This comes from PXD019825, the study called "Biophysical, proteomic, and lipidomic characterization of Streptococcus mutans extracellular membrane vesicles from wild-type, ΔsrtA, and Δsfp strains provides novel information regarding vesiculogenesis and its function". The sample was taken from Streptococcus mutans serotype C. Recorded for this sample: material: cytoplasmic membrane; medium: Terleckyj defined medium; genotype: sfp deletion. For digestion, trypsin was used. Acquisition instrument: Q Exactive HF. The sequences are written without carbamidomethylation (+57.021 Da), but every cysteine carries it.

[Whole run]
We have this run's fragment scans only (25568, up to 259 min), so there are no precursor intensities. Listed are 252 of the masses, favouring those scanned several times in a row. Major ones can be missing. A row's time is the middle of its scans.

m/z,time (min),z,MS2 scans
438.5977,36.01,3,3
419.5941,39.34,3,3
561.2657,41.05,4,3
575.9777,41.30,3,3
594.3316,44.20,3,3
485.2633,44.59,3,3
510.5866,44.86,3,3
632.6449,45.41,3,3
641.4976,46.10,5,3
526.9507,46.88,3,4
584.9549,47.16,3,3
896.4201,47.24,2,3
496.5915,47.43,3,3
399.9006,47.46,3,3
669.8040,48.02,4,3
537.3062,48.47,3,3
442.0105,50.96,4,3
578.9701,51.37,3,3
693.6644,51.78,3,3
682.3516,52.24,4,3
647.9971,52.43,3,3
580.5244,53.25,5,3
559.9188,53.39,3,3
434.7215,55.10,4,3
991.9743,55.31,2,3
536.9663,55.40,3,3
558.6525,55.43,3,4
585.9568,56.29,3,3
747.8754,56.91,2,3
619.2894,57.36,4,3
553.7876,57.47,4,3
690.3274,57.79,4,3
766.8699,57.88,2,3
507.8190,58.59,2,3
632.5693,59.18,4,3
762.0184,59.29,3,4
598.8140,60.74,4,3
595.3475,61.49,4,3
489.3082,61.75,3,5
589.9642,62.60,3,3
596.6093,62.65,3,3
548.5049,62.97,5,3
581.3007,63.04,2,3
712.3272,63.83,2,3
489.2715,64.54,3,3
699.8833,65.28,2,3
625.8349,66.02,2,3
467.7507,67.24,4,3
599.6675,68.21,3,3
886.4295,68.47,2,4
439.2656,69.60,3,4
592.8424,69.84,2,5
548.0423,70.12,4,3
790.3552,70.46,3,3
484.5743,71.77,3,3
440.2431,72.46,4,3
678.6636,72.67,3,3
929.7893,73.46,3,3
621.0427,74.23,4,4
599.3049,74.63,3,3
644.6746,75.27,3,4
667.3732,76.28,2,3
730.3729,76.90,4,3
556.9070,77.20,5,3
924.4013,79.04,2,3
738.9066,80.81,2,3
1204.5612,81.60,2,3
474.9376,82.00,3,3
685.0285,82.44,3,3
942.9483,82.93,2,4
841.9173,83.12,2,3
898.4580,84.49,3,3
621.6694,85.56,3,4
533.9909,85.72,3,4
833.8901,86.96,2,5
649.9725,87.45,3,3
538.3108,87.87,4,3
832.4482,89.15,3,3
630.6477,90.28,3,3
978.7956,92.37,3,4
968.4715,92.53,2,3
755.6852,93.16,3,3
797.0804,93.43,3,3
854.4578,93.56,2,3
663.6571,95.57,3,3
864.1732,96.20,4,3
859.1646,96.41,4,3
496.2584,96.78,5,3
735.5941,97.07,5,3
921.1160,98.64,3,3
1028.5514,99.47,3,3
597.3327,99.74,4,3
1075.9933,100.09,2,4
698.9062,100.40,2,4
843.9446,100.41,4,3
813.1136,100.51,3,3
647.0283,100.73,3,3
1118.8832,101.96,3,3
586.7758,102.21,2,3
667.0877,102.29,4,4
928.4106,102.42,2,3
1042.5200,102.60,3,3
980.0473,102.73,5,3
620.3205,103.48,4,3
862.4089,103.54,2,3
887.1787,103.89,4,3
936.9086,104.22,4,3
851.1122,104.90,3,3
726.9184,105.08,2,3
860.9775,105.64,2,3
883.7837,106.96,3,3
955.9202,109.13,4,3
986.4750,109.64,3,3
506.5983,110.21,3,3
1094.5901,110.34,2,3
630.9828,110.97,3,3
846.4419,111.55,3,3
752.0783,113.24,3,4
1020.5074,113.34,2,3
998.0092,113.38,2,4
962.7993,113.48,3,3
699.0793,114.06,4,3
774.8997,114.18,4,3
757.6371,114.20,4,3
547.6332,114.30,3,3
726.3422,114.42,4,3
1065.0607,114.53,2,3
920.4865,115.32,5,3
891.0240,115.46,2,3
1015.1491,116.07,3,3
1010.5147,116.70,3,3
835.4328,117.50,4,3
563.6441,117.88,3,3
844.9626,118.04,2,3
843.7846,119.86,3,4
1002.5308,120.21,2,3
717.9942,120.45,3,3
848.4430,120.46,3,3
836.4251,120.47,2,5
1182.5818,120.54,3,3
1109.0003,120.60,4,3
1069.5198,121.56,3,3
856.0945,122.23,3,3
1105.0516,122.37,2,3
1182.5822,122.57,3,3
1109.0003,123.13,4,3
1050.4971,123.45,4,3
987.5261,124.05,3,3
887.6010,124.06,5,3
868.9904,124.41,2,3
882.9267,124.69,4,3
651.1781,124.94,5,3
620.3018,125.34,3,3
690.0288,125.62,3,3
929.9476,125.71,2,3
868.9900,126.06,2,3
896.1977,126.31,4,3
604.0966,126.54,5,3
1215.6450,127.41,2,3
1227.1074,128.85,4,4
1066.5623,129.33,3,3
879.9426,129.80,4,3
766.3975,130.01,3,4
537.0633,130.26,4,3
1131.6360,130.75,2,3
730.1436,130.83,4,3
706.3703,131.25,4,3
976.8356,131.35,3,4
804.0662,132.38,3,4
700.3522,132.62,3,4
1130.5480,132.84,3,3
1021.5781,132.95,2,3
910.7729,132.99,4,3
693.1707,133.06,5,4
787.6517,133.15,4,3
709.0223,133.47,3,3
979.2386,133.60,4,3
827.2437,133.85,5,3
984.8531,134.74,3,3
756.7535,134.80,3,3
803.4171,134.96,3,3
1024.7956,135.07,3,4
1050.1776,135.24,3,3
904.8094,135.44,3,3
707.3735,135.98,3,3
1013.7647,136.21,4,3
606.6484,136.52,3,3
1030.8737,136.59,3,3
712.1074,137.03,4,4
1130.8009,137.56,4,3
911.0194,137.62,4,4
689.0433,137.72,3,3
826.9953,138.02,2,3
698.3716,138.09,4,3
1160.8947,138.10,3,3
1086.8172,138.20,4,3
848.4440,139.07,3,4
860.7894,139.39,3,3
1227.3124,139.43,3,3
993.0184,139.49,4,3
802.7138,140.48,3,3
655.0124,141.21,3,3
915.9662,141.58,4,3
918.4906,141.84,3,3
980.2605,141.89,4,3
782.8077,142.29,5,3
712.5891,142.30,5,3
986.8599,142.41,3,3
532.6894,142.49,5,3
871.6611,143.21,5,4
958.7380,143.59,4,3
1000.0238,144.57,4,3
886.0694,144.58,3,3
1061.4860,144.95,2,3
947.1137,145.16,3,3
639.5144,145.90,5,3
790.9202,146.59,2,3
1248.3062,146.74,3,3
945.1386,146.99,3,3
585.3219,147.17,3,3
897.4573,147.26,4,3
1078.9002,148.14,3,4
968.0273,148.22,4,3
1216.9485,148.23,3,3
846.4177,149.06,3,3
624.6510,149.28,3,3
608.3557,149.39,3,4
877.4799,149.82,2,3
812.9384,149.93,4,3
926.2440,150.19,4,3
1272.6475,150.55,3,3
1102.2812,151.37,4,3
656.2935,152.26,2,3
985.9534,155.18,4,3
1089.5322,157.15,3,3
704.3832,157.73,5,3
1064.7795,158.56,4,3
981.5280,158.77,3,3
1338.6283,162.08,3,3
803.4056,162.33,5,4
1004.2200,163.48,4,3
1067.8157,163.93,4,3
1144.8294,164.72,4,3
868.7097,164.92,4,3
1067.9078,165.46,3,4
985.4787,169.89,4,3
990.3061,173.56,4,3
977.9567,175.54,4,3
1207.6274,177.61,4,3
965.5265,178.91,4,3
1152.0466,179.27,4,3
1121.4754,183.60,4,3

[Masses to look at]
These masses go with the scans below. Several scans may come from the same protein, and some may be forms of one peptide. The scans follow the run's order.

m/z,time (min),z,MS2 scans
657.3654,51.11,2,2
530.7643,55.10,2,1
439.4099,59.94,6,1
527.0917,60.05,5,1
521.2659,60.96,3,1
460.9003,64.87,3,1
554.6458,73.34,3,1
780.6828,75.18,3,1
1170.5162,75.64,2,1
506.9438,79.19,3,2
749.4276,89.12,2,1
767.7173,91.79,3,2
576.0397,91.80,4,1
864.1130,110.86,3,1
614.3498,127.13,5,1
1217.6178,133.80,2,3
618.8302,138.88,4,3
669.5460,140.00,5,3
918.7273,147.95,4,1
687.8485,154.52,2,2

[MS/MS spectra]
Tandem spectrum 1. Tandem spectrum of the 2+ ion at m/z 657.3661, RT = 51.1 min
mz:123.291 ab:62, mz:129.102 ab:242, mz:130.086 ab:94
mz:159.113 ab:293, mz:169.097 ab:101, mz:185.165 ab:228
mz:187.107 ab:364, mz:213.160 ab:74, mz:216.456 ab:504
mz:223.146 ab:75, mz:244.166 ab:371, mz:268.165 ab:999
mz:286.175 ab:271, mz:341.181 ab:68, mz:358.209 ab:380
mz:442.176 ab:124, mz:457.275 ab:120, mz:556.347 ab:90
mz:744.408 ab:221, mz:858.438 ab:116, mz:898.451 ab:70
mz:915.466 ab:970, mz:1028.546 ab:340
Possible identities:
1. VSVIGNGMVVNPK [0.99]
Peaks accounted for:
mz,ion
129.102,y1-H2O+
130.086,y1-NH3+
159.113,a2+
169.097,b2-H2O+
185.165,internal VI-CO
187.107,b2+
213.160,internal VI
244.166,y2+
268.165,b3-H2O+
286.175,b3+
341.181,y3-NH3+
358.209,y3+
457.275,y4+
556.347,y5+
744.408,y7+
858.438,y8+
898.451,y9-NH3+
915.466,y9+
1028.546,y10+

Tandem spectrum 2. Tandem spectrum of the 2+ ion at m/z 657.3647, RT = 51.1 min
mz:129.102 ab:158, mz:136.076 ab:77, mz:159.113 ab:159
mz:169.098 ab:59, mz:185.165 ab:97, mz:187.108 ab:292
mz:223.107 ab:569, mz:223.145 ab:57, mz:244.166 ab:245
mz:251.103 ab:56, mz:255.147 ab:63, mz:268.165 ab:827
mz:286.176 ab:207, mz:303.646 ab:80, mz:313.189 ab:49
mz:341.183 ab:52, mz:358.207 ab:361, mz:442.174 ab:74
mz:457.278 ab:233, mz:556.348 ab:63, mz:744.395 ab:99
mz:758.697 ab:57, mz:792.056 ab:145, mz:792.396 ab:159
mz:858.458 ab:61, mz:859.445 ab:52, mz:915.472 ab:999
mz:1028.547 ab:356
The same precursor as scan 1 and at about the same time. Shared peaks include that scan's b3+, y2+, y3+, y4+, y5+, y7+, y9+ and y10+.
Possible identities:
1. VSVIGNGMVVNPK [0.99]
Peaks accounted for:
mz,ion
129.102,y1-H2O+
159.113,a2+
169.098,b2-H2O+
187.108,b2+
244.166,y2+
268.165,b3-H2O+
286.176,b3+
313.189,internal VVN
341.183,y3-NH3+
358.207,y3+
457.278,y4+
556.348,y5+
744.395,y7+
858.458,y8+
915.472,y9+
1028.547,y10+

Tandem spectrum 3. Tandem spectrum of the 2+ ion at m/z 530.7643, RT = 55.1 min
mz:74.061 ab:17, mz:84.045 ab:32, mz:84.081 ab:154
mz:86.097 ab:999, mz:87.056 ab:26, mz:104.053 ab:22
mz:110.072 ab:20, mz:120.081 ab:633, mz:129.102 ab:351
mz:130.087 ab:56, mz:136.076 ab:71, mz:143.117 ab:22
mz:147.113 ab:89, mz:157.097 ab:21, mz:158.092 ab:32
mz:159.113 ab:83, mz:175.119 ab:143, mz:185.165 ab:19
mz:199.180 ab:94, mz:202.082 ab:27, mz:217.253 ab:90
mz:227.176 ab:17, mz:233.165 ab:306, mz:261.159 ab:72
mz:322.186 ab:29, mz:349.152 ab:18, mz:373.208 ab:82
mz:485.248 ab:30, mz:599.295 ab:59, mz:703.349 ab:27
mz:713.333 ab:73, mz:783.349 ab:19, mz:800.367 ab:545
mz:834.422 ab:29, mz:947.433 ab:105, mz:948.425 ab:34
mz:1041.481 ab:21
Possible identities:
1. LFSNNYFR [0.99]
Peaks accounted for:
mz,ion
86.097,immonium L/I
87.056,immonium N
120.081,immonium F
136.076,immonium Y
158.092,y1-NH3+
175.119,y1+
202.082,internal SN
233.165,a2+
261.159,b2+
322.186,y2+
349.152,internal FSN
485.248,y3+
599.295,y4+
713.333,y5+
800.367,y6+
947.433,y7+

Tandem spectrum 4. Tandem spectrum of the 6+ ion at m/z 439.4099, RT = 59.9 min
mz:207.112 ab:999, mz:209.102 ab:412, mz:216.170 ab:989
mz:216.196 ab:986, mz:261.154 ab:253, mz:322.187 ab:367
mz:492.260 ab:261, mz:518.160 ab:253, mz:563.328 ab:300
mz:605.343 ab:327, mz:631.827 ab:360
Possible identities:
1. AHIILPYHIKLDQLQEASKGDNK [0.60]
Peaks accounted for:
mz,ion
209.102,b2+
261.154,y2+
322.187,b3+

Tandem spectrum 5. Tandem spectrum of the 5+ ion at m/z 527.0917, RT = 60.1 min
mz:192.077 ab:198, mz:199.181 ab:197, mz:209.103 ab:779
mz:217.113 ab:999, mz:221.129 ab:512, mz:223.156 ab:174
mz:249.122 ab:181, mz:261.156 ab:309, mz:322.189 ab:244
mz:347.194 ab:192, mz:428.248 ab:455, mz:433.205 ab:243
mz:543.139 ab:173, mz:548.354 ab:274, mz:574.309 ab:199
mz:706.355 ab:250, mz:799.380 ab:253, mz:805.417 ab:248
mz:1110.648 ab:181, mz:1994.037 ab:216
Possible identities:
1. AHIILPYHIKLDQLQEASKGDNK [0.60]
Peaks accounted for:
mz,ion
209.103,b2+
261.156,y2+
322.189,b3+
433.205,y4+
548.354,b5+

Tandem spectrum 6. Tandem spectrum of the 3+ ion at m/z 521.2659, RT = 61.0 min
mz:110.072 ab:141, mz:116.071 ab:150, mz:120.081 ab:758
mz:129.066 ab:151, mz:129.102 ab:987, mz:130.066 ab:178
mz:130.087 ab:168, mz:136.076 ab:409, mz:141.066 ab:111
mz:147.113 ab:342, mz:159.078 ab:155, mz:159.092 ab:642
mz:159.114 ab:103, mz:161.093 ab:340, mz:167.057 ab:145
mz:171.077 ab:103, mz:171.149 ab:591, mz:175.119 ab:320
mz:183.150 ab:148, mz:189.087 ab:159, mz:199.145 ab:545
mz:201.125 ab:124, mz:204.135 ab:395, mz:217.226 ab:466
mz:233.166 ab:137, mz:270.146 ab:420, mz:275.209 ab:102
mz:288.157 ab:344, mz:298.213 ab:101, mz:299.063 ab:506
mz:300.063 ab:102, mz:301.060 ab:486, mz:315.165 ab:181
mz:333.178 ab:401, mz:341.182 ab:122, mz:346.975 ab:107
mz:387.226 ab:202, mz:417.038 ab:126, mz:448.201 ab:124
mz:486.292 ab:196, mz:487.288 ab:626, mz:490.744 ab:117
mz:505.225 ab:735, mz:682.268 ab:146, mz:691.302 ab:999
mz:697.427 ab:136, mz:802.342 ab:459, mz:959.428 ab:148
Possible identities:
1. TSVVVVGTQWGDEGK [0.99]
Peaks accounted for:
mz,ion
129.102,y1-H2O+
130.087,y1-NH3+
141.066,internal GT-H2O
147.113,y1+
159.078,internal GT
159.092,immonium W
161.093,a2+
171.077,b2-H2O+
171.149,internal VV-CO
189.087,b2+
199.145,internal VV
204.135,y2+
270.146,b3-H2O+
288.157,b3+
298.213,internal VVV
315.165,y3-H2O+
333.178,y3+
387.226,b4+
448.201,y4+
486.292,b5+
505.225,y5+
691.302,y6+
802.342,y7-NH3+
959.428,y9-H2O+

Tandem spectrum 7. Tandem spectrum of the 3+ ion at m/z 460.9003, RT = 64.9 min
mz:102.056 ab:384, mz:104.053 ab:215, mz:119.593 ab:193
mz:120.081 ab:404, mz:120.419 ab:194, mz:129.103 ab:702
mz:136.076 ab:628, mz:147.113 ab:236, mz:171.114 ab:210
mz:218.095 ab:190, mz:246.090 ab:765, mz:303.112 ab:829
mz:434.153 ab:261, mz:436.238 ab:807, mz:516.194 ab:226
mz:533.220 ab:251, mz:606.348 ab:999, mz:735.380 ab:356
Possible identities:
1. NMGMVIEGISTTK [0.99]
Peaks accounted for:
mz,ion
102.056,immonium E
104.053,immonium M
129.103,y1-H2O+
147.113,y1+
171.114,internal GI
218.095,a2+
246.090,b2+
303.112,b3+
434.153,b4+
436.238,y4+
516.194,b5-NH3+
533.220,b5+
606.348,y6+
735.380,y7+

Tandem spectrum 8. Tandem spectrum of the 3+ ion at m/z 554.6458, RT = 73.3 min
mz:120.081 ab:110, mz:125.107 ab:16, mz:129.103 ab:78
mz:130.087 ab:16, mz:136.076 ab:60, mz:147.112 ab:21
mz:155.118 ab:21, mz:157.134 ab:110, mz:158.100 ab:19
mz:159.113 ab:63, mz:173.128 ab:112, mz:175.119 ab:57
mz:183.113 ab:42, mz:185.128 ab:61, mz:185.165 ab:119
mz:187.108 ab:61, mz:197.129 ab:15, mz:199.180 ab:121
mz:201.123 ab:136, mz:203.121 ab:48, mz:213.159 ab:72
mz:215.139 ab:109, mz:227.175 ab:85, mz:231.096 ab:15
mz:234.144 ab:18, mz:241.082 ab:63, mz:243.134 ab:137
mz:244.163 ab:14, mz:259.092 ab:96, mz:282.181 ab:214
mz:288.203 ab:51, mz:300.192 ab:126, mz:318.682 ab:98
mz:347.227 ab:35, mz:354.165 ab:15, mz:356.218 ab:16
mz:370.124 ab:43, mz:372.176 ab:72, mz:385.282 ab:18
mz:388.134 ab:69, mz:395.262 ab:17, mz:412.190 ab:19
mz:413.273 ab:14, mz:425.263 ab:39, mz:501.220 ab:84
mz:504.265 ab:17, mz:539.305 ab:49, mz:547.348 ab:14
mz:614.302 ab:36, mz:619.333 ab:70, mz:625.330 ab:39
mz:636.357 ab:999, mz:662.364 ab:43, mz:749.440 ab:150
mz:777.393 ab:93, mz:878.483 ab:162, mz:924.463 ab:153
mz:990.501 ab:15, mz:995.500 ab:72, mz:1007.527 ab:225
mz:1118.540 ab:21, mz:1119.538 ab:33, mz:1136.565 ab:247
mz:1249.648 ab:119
Possible identities:
1. LSVILEEEIPNHLR [0.99]
Peaks accounted for:
mz,ion
159.113,internal SV-CO
173.128,a2+
175.119,y1+
183.113,b2-H2O+
185.165,internal VI-CO
187.108,internal SV
199.180,internal IL-CO
201.123,b2+
213.159,internal VI
215.139,internal LE-CO
227.175,internal IL
231.096,internal EE-CO
241.082,internal EE-H2O
243.134,internal LE
259.092,internal EE
282.181,b3-H2O+
288.203,y2+
300.192,b3+
318.682,y5++
354.165,internal LEE-H2O
356.218,internal ILE
370.124,internal EEE-H2O
372.176,internal LEE
385.282,a4+
388.134,internal EEE
395.262,b4-H2O+
413.273,b4+
425.263,y3+
501.220,internal LEEE
504.265,y8++
539.305,y4+
619.333,y5-NH3+
625.330,y10++
636.357,y5+
749.440,y6+
878.483,y7+
990.501,y8-NH3+
1007.527,y8+
1119.538,y9-NH3+
1136.565,y9+
1249.648,y10+

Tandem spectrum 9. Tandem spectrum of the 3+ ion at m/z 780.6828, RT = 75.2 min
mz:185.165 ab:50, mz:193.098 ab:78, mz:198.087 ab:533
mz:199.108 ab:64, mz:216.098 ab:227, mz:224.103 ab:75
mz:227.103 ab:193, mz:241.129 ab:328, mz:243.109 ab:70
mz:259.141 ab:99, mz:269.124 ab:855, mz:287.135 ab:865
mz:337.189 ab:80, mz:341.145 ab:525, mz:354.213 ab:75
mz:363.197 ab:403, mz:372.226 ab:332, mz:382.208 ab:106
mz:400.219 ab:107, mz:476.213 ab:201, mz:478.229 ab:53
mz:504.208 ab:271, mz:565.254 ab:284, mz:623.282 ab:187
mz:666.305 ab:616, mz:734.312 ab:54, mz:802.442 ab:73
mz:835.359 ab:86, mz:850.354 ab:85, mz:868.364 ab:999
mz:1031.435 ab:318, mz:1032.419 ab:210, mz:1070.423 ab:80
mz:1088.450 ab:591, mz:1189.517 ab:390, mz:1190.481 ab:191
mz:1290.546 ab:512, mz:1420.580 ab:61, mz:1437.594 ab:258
Possible identities:
1. GGTAIPENYFTTGYSDTSDTSR [0.99]
Peaks accounted for:
mz,ion
198.087,b3-H2O+
199.108,internal PE-CO
216.098,b3+
227.103,internal PE
259.141,a4+
269.124,b4-H2O+
287.135,b4+
341.145,internal PEN
363.197,y3+
372.226,a5+
382.208,b5-H2O+
400.219,b5+
478.229,y4+
504.208,internal PENY
565.254,y5+
666.305,y6+
850.354,y8-H2O+
868.364,y8+
1031.435,y9+
1088.450,y10+
1290.546,y12+
1420.580,y13-NH3+
1437.594,y13+

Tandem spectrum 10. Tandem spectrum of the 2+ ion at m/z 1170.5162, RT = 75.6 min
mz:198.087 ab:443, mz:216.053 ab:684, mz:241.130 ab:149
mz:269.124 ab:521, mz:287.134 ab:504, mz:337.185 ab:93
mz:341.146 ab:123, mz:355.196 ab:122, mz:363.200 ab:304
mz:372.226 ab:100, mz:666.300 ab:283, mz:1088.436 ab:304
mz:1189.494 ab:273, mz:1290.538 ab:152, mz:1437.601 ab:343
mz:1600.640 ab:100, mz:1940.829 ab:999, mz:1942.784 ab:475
Same neutral mass as scan 9, at another charge and at about the same time. The peaks in common include scan 9's b4+, y3+, y6+, y10+, y12+ and y13+.
Possible identities:
1. GGTAIPENYFTTGYSDTSDTSR [0.90]
Peaks accounted for:
mz,ion
198.087,b3-H2O+
269.124,b4-H2O+
287.134,b4+
341.146,internal PEN
363.200,y3+
666.300,y6+
1088.436,y10+
1189.494,y11+
1290.538,y12+
1437.601,y13+
1940.829,y17+

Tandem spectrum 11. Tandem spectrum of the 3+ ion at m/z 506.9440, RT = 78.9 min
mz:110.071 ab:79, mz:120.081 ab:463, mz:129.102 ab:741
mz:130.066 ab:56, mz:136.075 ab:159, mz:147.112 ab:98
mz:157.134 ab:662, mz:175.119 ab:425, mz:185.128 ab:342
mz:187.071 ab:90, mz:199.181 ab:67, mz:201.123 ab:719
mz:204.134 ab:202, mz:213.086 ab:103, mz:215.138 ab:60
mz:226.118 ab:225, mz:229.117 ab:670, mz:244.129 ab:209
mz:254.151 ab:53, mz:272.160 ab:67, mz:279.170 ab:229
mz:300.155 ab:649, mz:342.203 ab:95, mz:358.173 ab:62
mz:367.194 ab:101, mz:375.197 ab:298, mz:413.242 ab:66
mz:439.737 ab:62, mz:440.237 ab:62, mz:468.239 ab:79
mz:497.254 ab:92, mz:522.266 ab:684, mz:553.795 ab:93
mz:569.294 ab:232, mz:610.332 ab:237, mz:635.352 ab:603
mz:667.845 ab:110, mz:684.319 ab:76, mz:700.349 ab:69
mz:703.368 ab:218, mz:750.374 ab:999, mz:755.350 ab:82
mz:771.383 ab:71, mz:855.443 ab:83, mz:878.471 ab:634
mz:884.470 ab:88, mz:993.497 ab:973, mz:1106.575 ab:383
Possible identities:
1. IADLLDKDIFAER [0.99]
Peaks accounted for:
mz,ion
120.081,immonium F
157.134,a2+
175.119,y1+
185.128,b2+
187.071,internal AD
201.123,internal DL-CO
229.117,internal DL
244.129,internal DK
272.160,a3+
300.155,b3+
342.203,internal DLL
358.173,y3-NH3+
375.197,y3+
413.242,b4+
439.737,y7++
440.237,y7++ M+1
497.254,y8++
522.266,y4+
553.795,y9++
610.332,y10++
635.352,y5+
667.845,y11++
703.368,y12++
750.374,y6+
878.471,y7+
884.470,b8+
993.497,y8+
1106.575,y9+

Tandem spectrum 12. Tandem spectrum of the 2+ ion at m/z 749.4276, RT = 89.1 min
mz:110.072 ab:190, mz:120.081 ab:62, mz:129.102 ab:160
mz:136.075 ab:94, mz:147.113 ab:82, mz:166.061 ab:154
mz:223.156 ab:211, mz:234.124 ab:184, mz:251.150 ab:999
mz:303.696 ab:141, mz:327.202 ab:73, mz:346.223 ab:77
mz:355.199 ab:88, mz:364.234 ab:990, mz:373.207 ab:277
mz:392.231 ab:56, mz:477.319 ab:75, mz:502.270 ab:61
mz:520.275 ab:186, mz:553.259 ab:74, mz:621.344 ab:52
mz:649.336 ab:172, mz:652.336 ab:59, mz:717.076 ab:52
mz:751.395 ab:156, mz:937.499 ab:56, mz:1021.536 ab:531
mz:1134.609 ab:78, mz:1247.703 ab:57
Possible identities:
1. LHLIPSGIFFPEK [0.99]
Peaks accounted for:
mz,ion
110.072,immonium H
120.081,immonium F
129.102,y1-H2O+
147.113,y1+
223.156,a2+
251.150,b2+
346.223,b3-H2O+
355.199,y3-H2O+
364.234,b3+
373.207,y3+
477.319,b4+
502.270,y4-H2O+
520.275,y4+
649.336,y5-H2O+
1021.536,y9+
1134.609,y10+
1247.703,y11+

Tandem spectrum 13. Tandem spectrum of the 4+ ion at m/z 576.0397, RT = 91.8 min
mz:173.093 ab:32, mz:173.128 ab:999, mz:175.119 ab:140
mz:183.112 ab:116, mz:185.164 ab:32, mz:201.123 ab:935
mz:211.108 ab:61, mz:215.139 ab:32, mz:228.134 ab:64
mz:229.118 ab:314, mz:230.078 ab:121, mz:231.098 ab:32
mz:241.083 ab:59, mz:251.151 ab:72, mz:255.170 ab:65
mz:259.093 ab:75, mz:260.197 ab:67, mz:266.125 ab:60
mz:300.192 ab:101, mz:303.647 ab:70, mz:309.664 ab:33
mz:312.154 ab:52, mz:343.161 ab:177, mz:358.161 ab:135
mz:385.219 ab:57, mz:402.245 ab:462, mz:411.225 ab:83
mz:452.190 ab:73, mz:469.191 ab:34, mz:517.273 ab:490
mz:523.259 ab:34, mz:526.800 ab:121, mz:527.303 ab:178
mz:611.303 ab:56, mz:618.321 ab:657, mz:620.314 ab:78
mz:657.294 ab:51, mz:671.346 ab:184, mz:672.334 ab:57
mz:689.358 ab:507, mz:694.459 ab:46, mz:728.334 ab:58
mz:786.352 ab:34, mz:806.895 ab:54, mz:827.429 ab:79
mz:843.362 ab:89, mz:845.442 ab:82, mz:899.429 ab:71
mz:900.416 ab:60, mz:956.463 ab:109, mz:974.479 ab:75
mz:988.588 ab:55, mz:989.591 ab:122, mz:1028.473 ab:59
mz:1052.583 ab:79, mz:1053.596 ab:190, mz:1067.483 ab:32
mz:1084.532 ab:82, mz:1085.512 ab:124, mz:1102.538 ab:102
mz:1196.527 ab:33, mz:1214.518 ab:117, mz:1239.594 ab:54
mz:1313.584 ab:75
Possible identities:
1. SLVEELDYLHQEGVATDNLR [0.99]
Peaks accounted for:
mz,ion
173.093,internal AT
173.128,a2+
175.119,y1+
183.112,b2-H2O+
201.123,b2+
211.108,internal VE-H2O
228.134,internal NL
229.118,internal VE
230.078,internal DN
231.098,internal EE-CO
241.083,internal EE-H2O
251.151,internal LH
259.093,internal EE
266.125,internal HQ
300.192,b3+
309.664,y5++
343.161,internal DNL
358.161,internal VEE
385.219,y3-NH3+
402.245,y3+
411.225,b4-H2O+
452.190,internal HQEG
517.273,y4+
611.303,y11-H2O++
618.321,y5+
671.346,y6-H2O+
672.334,y6-NH3+
689.358,y6+
806.895,b14++
827.429,y8-H2O+
845.442,y8+
1084.532,y10-H2O+
1085.512,y10-NH3+
1102.538,y10+

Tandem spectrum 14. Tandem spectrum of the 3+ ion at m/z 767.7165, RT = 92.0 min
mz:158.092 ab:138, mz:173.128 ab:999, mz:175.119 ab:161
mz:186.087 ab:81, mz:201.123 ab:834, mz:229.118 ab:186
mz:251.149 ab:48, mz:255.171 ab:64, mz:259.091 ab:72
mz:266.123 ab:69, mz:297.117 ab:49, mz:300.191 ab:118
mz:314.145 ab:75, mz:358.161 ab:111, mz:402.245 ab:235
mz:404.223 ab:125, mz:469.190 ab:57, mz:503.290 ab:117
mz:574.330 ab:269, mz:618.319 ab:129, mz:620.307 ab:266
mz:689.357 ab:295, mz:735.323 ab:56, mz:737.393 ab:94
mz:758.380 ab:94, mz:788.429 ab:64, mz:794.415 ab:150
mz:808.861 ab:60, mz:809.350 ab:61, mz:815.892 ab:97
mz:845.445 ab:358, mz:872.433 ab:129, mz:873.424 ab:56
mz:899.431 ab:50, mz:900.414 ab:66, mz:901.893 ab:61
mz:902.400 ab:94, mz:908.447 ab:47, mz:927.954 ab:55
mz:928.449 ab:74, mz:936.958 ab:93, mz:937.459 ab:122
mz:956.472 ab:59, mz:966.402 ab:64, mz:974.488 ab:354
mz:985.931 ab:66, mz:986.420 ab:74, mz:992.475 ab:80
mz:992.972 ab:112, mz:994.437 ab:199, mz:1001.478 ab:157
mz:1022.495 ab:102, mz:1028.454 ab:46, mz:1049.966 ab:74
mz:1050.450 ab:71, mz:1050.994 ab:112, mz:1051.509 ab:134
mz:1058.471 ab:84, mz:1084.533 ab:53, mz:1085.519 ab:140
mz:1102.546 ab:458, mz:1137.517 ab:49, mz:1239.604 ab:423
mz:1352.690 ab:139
The same neutral mass as scan 13, in a different charge state and at about the same time. Shared peaks include scan 13's b2+, b3+, y1+, y3+, y5+, y6+, y8+ and y10+.
Possible identities:
1. SLVEELDYLHQEGVATDNLR [0.99]
Peaks accounted for:
mz,ion
158.092,y1-NH3+
173.128,a2+
175.119,y1+
201.123,b2+
229.118,internal VE
251.149,internal LH
259.091,internal EE
266.123,internal HQ
300.191,b3+
358.161,internal VEE
402.245,y3+
618.319,y5+
620.307,y11++
689.357,y6+
758.380,y13++
788.429,y7+
815.892,y14++
845.445,y8+
872.433,y15++
927.954,y16-H2O++
928.449,y16-NH3++
936.958,y16++
937.459,y16++ M+1
956.472,y9-H2O+
974.488,y9+
992.475,y17-H2O++
992.972,y17-NH3++
1001.478,y17++
1084.533,y10-H2O+
1085.519,y10-NH3+
1102.546,y10+
1239.604,y11+
1352.690,y12+

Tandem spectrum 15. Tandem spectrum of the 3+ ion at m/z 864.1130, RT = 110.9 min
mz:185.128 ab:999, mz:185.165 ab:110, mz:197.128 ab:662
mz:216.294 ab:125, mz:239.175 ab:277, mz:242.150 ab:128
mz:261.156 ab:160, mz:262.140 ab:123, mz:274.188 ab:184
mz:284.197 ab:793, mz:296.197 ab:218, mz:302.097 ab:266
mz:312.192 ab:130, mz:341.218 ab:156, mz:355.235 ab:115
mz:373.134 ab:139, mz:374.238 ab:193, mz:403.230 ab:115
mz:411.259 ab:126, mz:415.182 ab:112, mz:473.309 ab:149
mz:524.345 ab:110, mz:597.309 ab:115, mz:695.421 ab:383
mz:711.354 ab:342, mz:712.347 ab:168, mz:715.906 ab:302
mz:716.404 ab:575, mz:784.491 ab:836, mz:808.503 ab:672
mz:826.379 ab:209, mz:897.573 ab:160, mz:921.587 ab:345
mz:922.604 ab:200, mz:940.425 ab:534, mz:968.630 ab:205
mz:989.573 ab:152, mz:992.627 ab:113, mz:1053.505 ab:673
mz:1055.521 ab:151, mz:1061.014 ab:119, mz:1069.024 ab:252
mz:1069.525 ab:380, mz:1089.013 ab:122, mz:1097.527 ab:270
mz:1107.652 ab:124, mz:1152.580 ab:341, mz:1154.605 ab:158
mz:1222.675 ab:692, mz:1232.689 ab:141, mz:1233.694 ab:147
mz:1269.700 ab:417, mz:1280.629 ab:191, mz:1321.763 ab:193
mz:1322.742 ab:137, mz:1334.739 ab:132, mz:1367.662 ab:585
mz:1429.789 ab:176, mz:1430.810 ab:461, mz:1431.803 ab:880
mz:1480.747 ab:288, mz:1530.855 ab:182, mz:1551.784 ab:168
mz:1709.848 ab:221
Possible identities:
1. IAVLGPGSWGTALSQVLNDNGHEVR [0.90]
Peaks accounted for:
mz,ion
185.128,b2+
274.188,y2+
284.197,b3+
341.218,internal QVL
403.230,y3+
597.309,y5+
711.354,y6+
826.379,y7+
940.425,y8+
1053.505,y9+
1069.024,y20++
1069.525,y20++ M+1
1089.013,y21-NH3++
1097.527,y21++
1152.580,y10+
1280.629,y11+
1367.662,y12+
1480.747,y13+
1551.784,y14+
1709.848,y16+
Looks chimeric with: TNRPLLIIADDVDGEALPTLVLNK (3+, m/z 864.16): y2+ 261.156, y3+ 374.238, y4+ 473.309, b6+ 695.421, y7+ 784.491, b7+ 808.503, y8+ 897.573, b8+ 921.587, b9+ 992.627, b10+ 1107.652, b11+ 1222.675, y12+ 1269.700

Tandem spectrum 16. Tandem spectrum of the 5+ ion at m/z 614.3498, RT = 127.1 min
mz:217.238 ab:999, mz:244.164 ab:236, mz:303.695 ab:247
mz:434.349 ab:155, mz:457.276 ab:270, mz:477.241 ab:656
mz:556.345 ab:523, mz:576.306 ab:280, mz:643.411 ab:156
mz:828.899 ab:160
Compared with scan 1, the neutral mass is about 1753.99 Da heavier. Recurring here: that scan's y2+, y4+ and y5+.
Possible identities:
1. FKLHLIPSGIFFPEKVSVIGNGMVVNPK [0.60]
Peaks accounted for:
mz,ion
244.164,y2+
457.276,y4+
556.345,y5+

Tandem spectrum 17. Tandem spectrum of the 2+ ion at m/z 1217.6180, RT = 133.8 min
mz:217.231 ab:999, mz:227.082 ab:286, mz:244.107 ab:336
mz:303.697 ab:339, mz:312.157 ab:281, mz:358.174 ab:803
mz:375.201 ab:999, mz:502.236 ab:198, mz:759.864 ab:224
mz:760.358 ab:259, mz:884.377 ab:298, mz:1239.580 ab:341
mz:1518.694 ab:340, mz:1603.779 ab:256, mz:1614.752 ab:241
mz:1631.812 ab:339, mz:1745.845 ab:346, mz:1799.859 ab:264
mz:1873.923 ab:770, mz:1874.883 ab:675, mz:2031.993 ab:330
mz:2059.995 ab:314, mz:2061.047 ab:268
Possible identities:
1. ISTFSVGPDRDQTNILESVWGL [0.60]
Peaks accounted for:
mz,ion
375.201,y3+
759.864,b14++
1518.694,b14+
1614.752,b15-NH3+
1631.812,b15+
1799.859,y16+
1873.923,b17+
2059.995,b19+

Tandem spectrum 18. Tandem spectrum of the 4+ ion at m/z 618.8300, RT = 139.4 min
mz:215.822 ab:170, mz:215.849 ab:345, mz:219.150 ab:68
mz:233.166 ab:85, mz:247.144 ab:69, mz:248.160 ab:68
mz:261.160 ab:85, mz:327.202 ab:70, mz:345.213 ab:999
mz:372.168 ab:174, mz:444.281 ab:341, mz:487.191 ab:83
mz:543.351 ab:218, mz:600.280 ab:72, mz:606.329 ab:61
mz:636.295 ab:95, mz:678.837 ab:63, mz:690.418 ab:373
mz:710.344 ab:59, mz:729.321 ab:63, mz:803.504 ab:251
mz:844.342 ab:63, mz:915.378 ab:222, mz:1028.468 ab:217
Possible identities:
1. AYHDLEDALKDIDAVLFVVPTK [0.99]
Peaks accounted for:
mz,ion
219.150,internal FV-CO
233.166,internal LF-CO
247.144,internal FV
248.160,y2+
261.160,internal LF
327.202,y3-H2O+
345.213,y3+
372.168,b3+
444.281,y4+
487.191,b4+
543.351,y5+
600.280,b5+
636.295,b11++
690.418,y6+
729.321,b6+
803.504,y7+
844.342,b7+
915.378,b8+
1028.468,b9+

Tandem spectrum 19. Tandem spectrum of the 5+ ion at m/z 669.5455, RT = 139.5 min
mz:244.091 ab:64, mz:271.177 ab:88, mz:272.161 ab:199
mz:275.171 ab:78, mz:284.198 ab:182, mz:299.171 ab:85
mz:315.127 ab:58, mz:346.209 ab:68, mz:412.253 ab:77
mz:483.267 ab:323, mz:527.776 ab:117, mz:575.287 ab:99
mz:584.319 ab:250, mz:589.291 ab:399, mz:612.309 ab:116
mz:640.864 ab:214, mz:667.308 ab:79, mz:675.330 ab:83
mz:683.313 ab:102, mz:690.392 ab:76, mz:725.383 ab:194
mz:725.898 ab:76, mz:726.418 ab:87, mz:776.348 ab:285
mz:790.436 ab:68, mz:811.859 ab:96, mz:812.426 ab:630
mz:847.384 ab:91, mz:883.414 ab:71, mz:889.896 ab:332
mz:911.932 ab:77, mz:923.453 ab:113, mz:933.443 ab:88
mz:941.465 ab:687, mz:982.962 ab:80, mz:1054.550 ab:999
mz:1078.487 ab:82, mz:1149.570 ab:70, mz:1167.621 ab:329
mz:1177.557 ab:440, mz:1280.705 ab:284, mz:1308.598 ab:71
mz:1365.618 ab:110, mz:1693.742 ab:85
Possible identities: unknown

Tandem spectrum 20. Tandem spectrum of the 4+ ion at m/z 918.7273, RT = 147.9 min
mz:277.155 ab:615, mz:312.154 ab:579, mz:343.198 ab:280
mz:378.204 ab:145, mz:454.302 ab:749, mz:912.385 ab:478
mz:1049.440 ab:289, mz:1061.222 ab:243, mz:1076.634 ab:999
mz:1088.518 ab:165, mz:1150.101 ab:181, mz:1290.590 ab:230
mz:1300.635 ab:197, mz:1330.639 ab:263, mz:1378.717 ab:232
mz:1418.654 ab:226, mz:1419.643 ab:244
Possible identities:
1. LYTNPDVIGVETAGALKN[Deamidated]IIAVGAGALHGMGYGDNAK [0.45]
2. LYTNPDVIGVETAGALKNIIAVGAGALHGMGYGDNAK isolated at M+1 [0.30]
The 1 Da shift has two readings: isotope or deamidation.
Peaks accounted for, taking the likeliest candidate:
mz,ion
277.155,b2+
312.154,internal PDV
378.204,b3+
912.385,y9+
1049.440,y10+
1150.101,y24++
1290.590,y13+
1378.717,y29++
1418.654,y15+

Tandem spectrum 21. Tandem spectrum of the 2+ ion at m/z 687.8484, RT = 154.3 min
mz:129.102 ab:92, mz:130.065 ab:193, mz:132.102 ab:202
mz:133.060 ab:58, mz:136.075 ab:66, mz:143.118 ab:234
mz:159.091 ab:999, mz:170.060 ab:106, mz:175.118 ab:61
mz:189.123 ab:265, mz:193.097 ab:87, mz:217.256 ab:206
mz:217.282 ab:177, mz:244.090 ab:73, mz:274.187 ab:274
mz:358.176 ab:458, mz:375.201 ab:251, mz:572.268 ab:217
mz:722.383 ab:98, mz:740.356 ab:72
Possible identities:
1. DQTNILESVWGL [0.90]
Peaks accounted for:
mz,ion
132.102,y1+
159.091,immonium W
189.123,y2+
244.090,b2+
375.201,y3+
572.268,b5+

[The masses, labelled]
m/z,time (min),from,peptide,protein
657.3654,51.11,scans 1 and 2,VSVIGNGMVVNPK,purA
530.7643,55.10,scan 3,LFSNNYFR,gpsA
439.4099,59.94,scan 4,AHIILPYHIKLDQLQEASKGDNK (uncertain),"purA, if the peptide is right"
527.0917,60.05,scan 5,AHIILPYHIKLDQLQEASKGDNK (uncertain),"purA, if the peptide is right"
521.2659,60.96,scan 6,TSVVVVGTQWGDEGK,purA
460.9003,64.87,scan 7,NMGMVIEGISTTK,gpsA
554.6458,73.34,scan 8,LSVILEEEIPNHLR,gpsA
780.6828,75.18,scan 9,GGTAIPENYFTTGYSDTSDTSR,DUF6287 domain-containing protein (A0A0H5ATQ9)
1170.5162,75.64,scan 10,GGTAIPENYFTTGYSDTSDTSR,DUF6287 domain-containing protein (A0A0H5ATQ9)
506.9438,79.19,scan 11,IADLLDKDIFAER,purA
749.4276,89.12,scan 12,LHLIPSGIFFPEK,purA
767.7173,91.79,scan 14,SLVEELDYLHQEGVATDNLR,purA
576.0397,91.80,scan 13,SLVEELDYLHQEGVATDNLR,purA
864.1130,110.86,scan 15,IAVLGPGSWGTALSQVLNDNGHEVR,gpsA
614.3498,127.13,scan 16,FKLHLIPSGIFFPEKVSVIGNGMVVNPK (uncertain),"purA, if the peptide is right"
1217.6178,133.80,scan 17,ISTFSVGPDRDQTNILESVWGL (uncertain),"purA, if the peptide is right"
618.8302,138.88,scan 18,AYHDLEDALKDIDAVLFVVPTK,gpsA
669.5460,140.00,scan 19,unknown,-
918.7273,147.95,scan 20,LYTNPDVIGVETAGALKN[Deamidated]IIAVGAGALHGMGYGDNAK (only a guess),"gpsA, if the peptide is right"
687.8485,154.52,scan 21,DQTNILESVWGL,purA

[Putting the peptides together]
- Scans 1, 2, 6, 11, 12, 13, 14 and 21: 6 peptides of Adenylosuccinate synthetase (purA, Q8DW14). These scans cover residues 2-16, 52-97, 147-159 and 418-429 of its 429 residues. Scans 4, 5, 16 and 17 may belong here too.
- Scans 3, 7, 8, 15 and 18: 5 peptides of Glycerol-3-phosphate dehydrogenase [NAD(P)+] (gpsA, Q93D83). These scans cover residues 6-30, 63-84, 118-131, 170-177 and 278-290 of its 339 residues. Scan 20 may belong here too.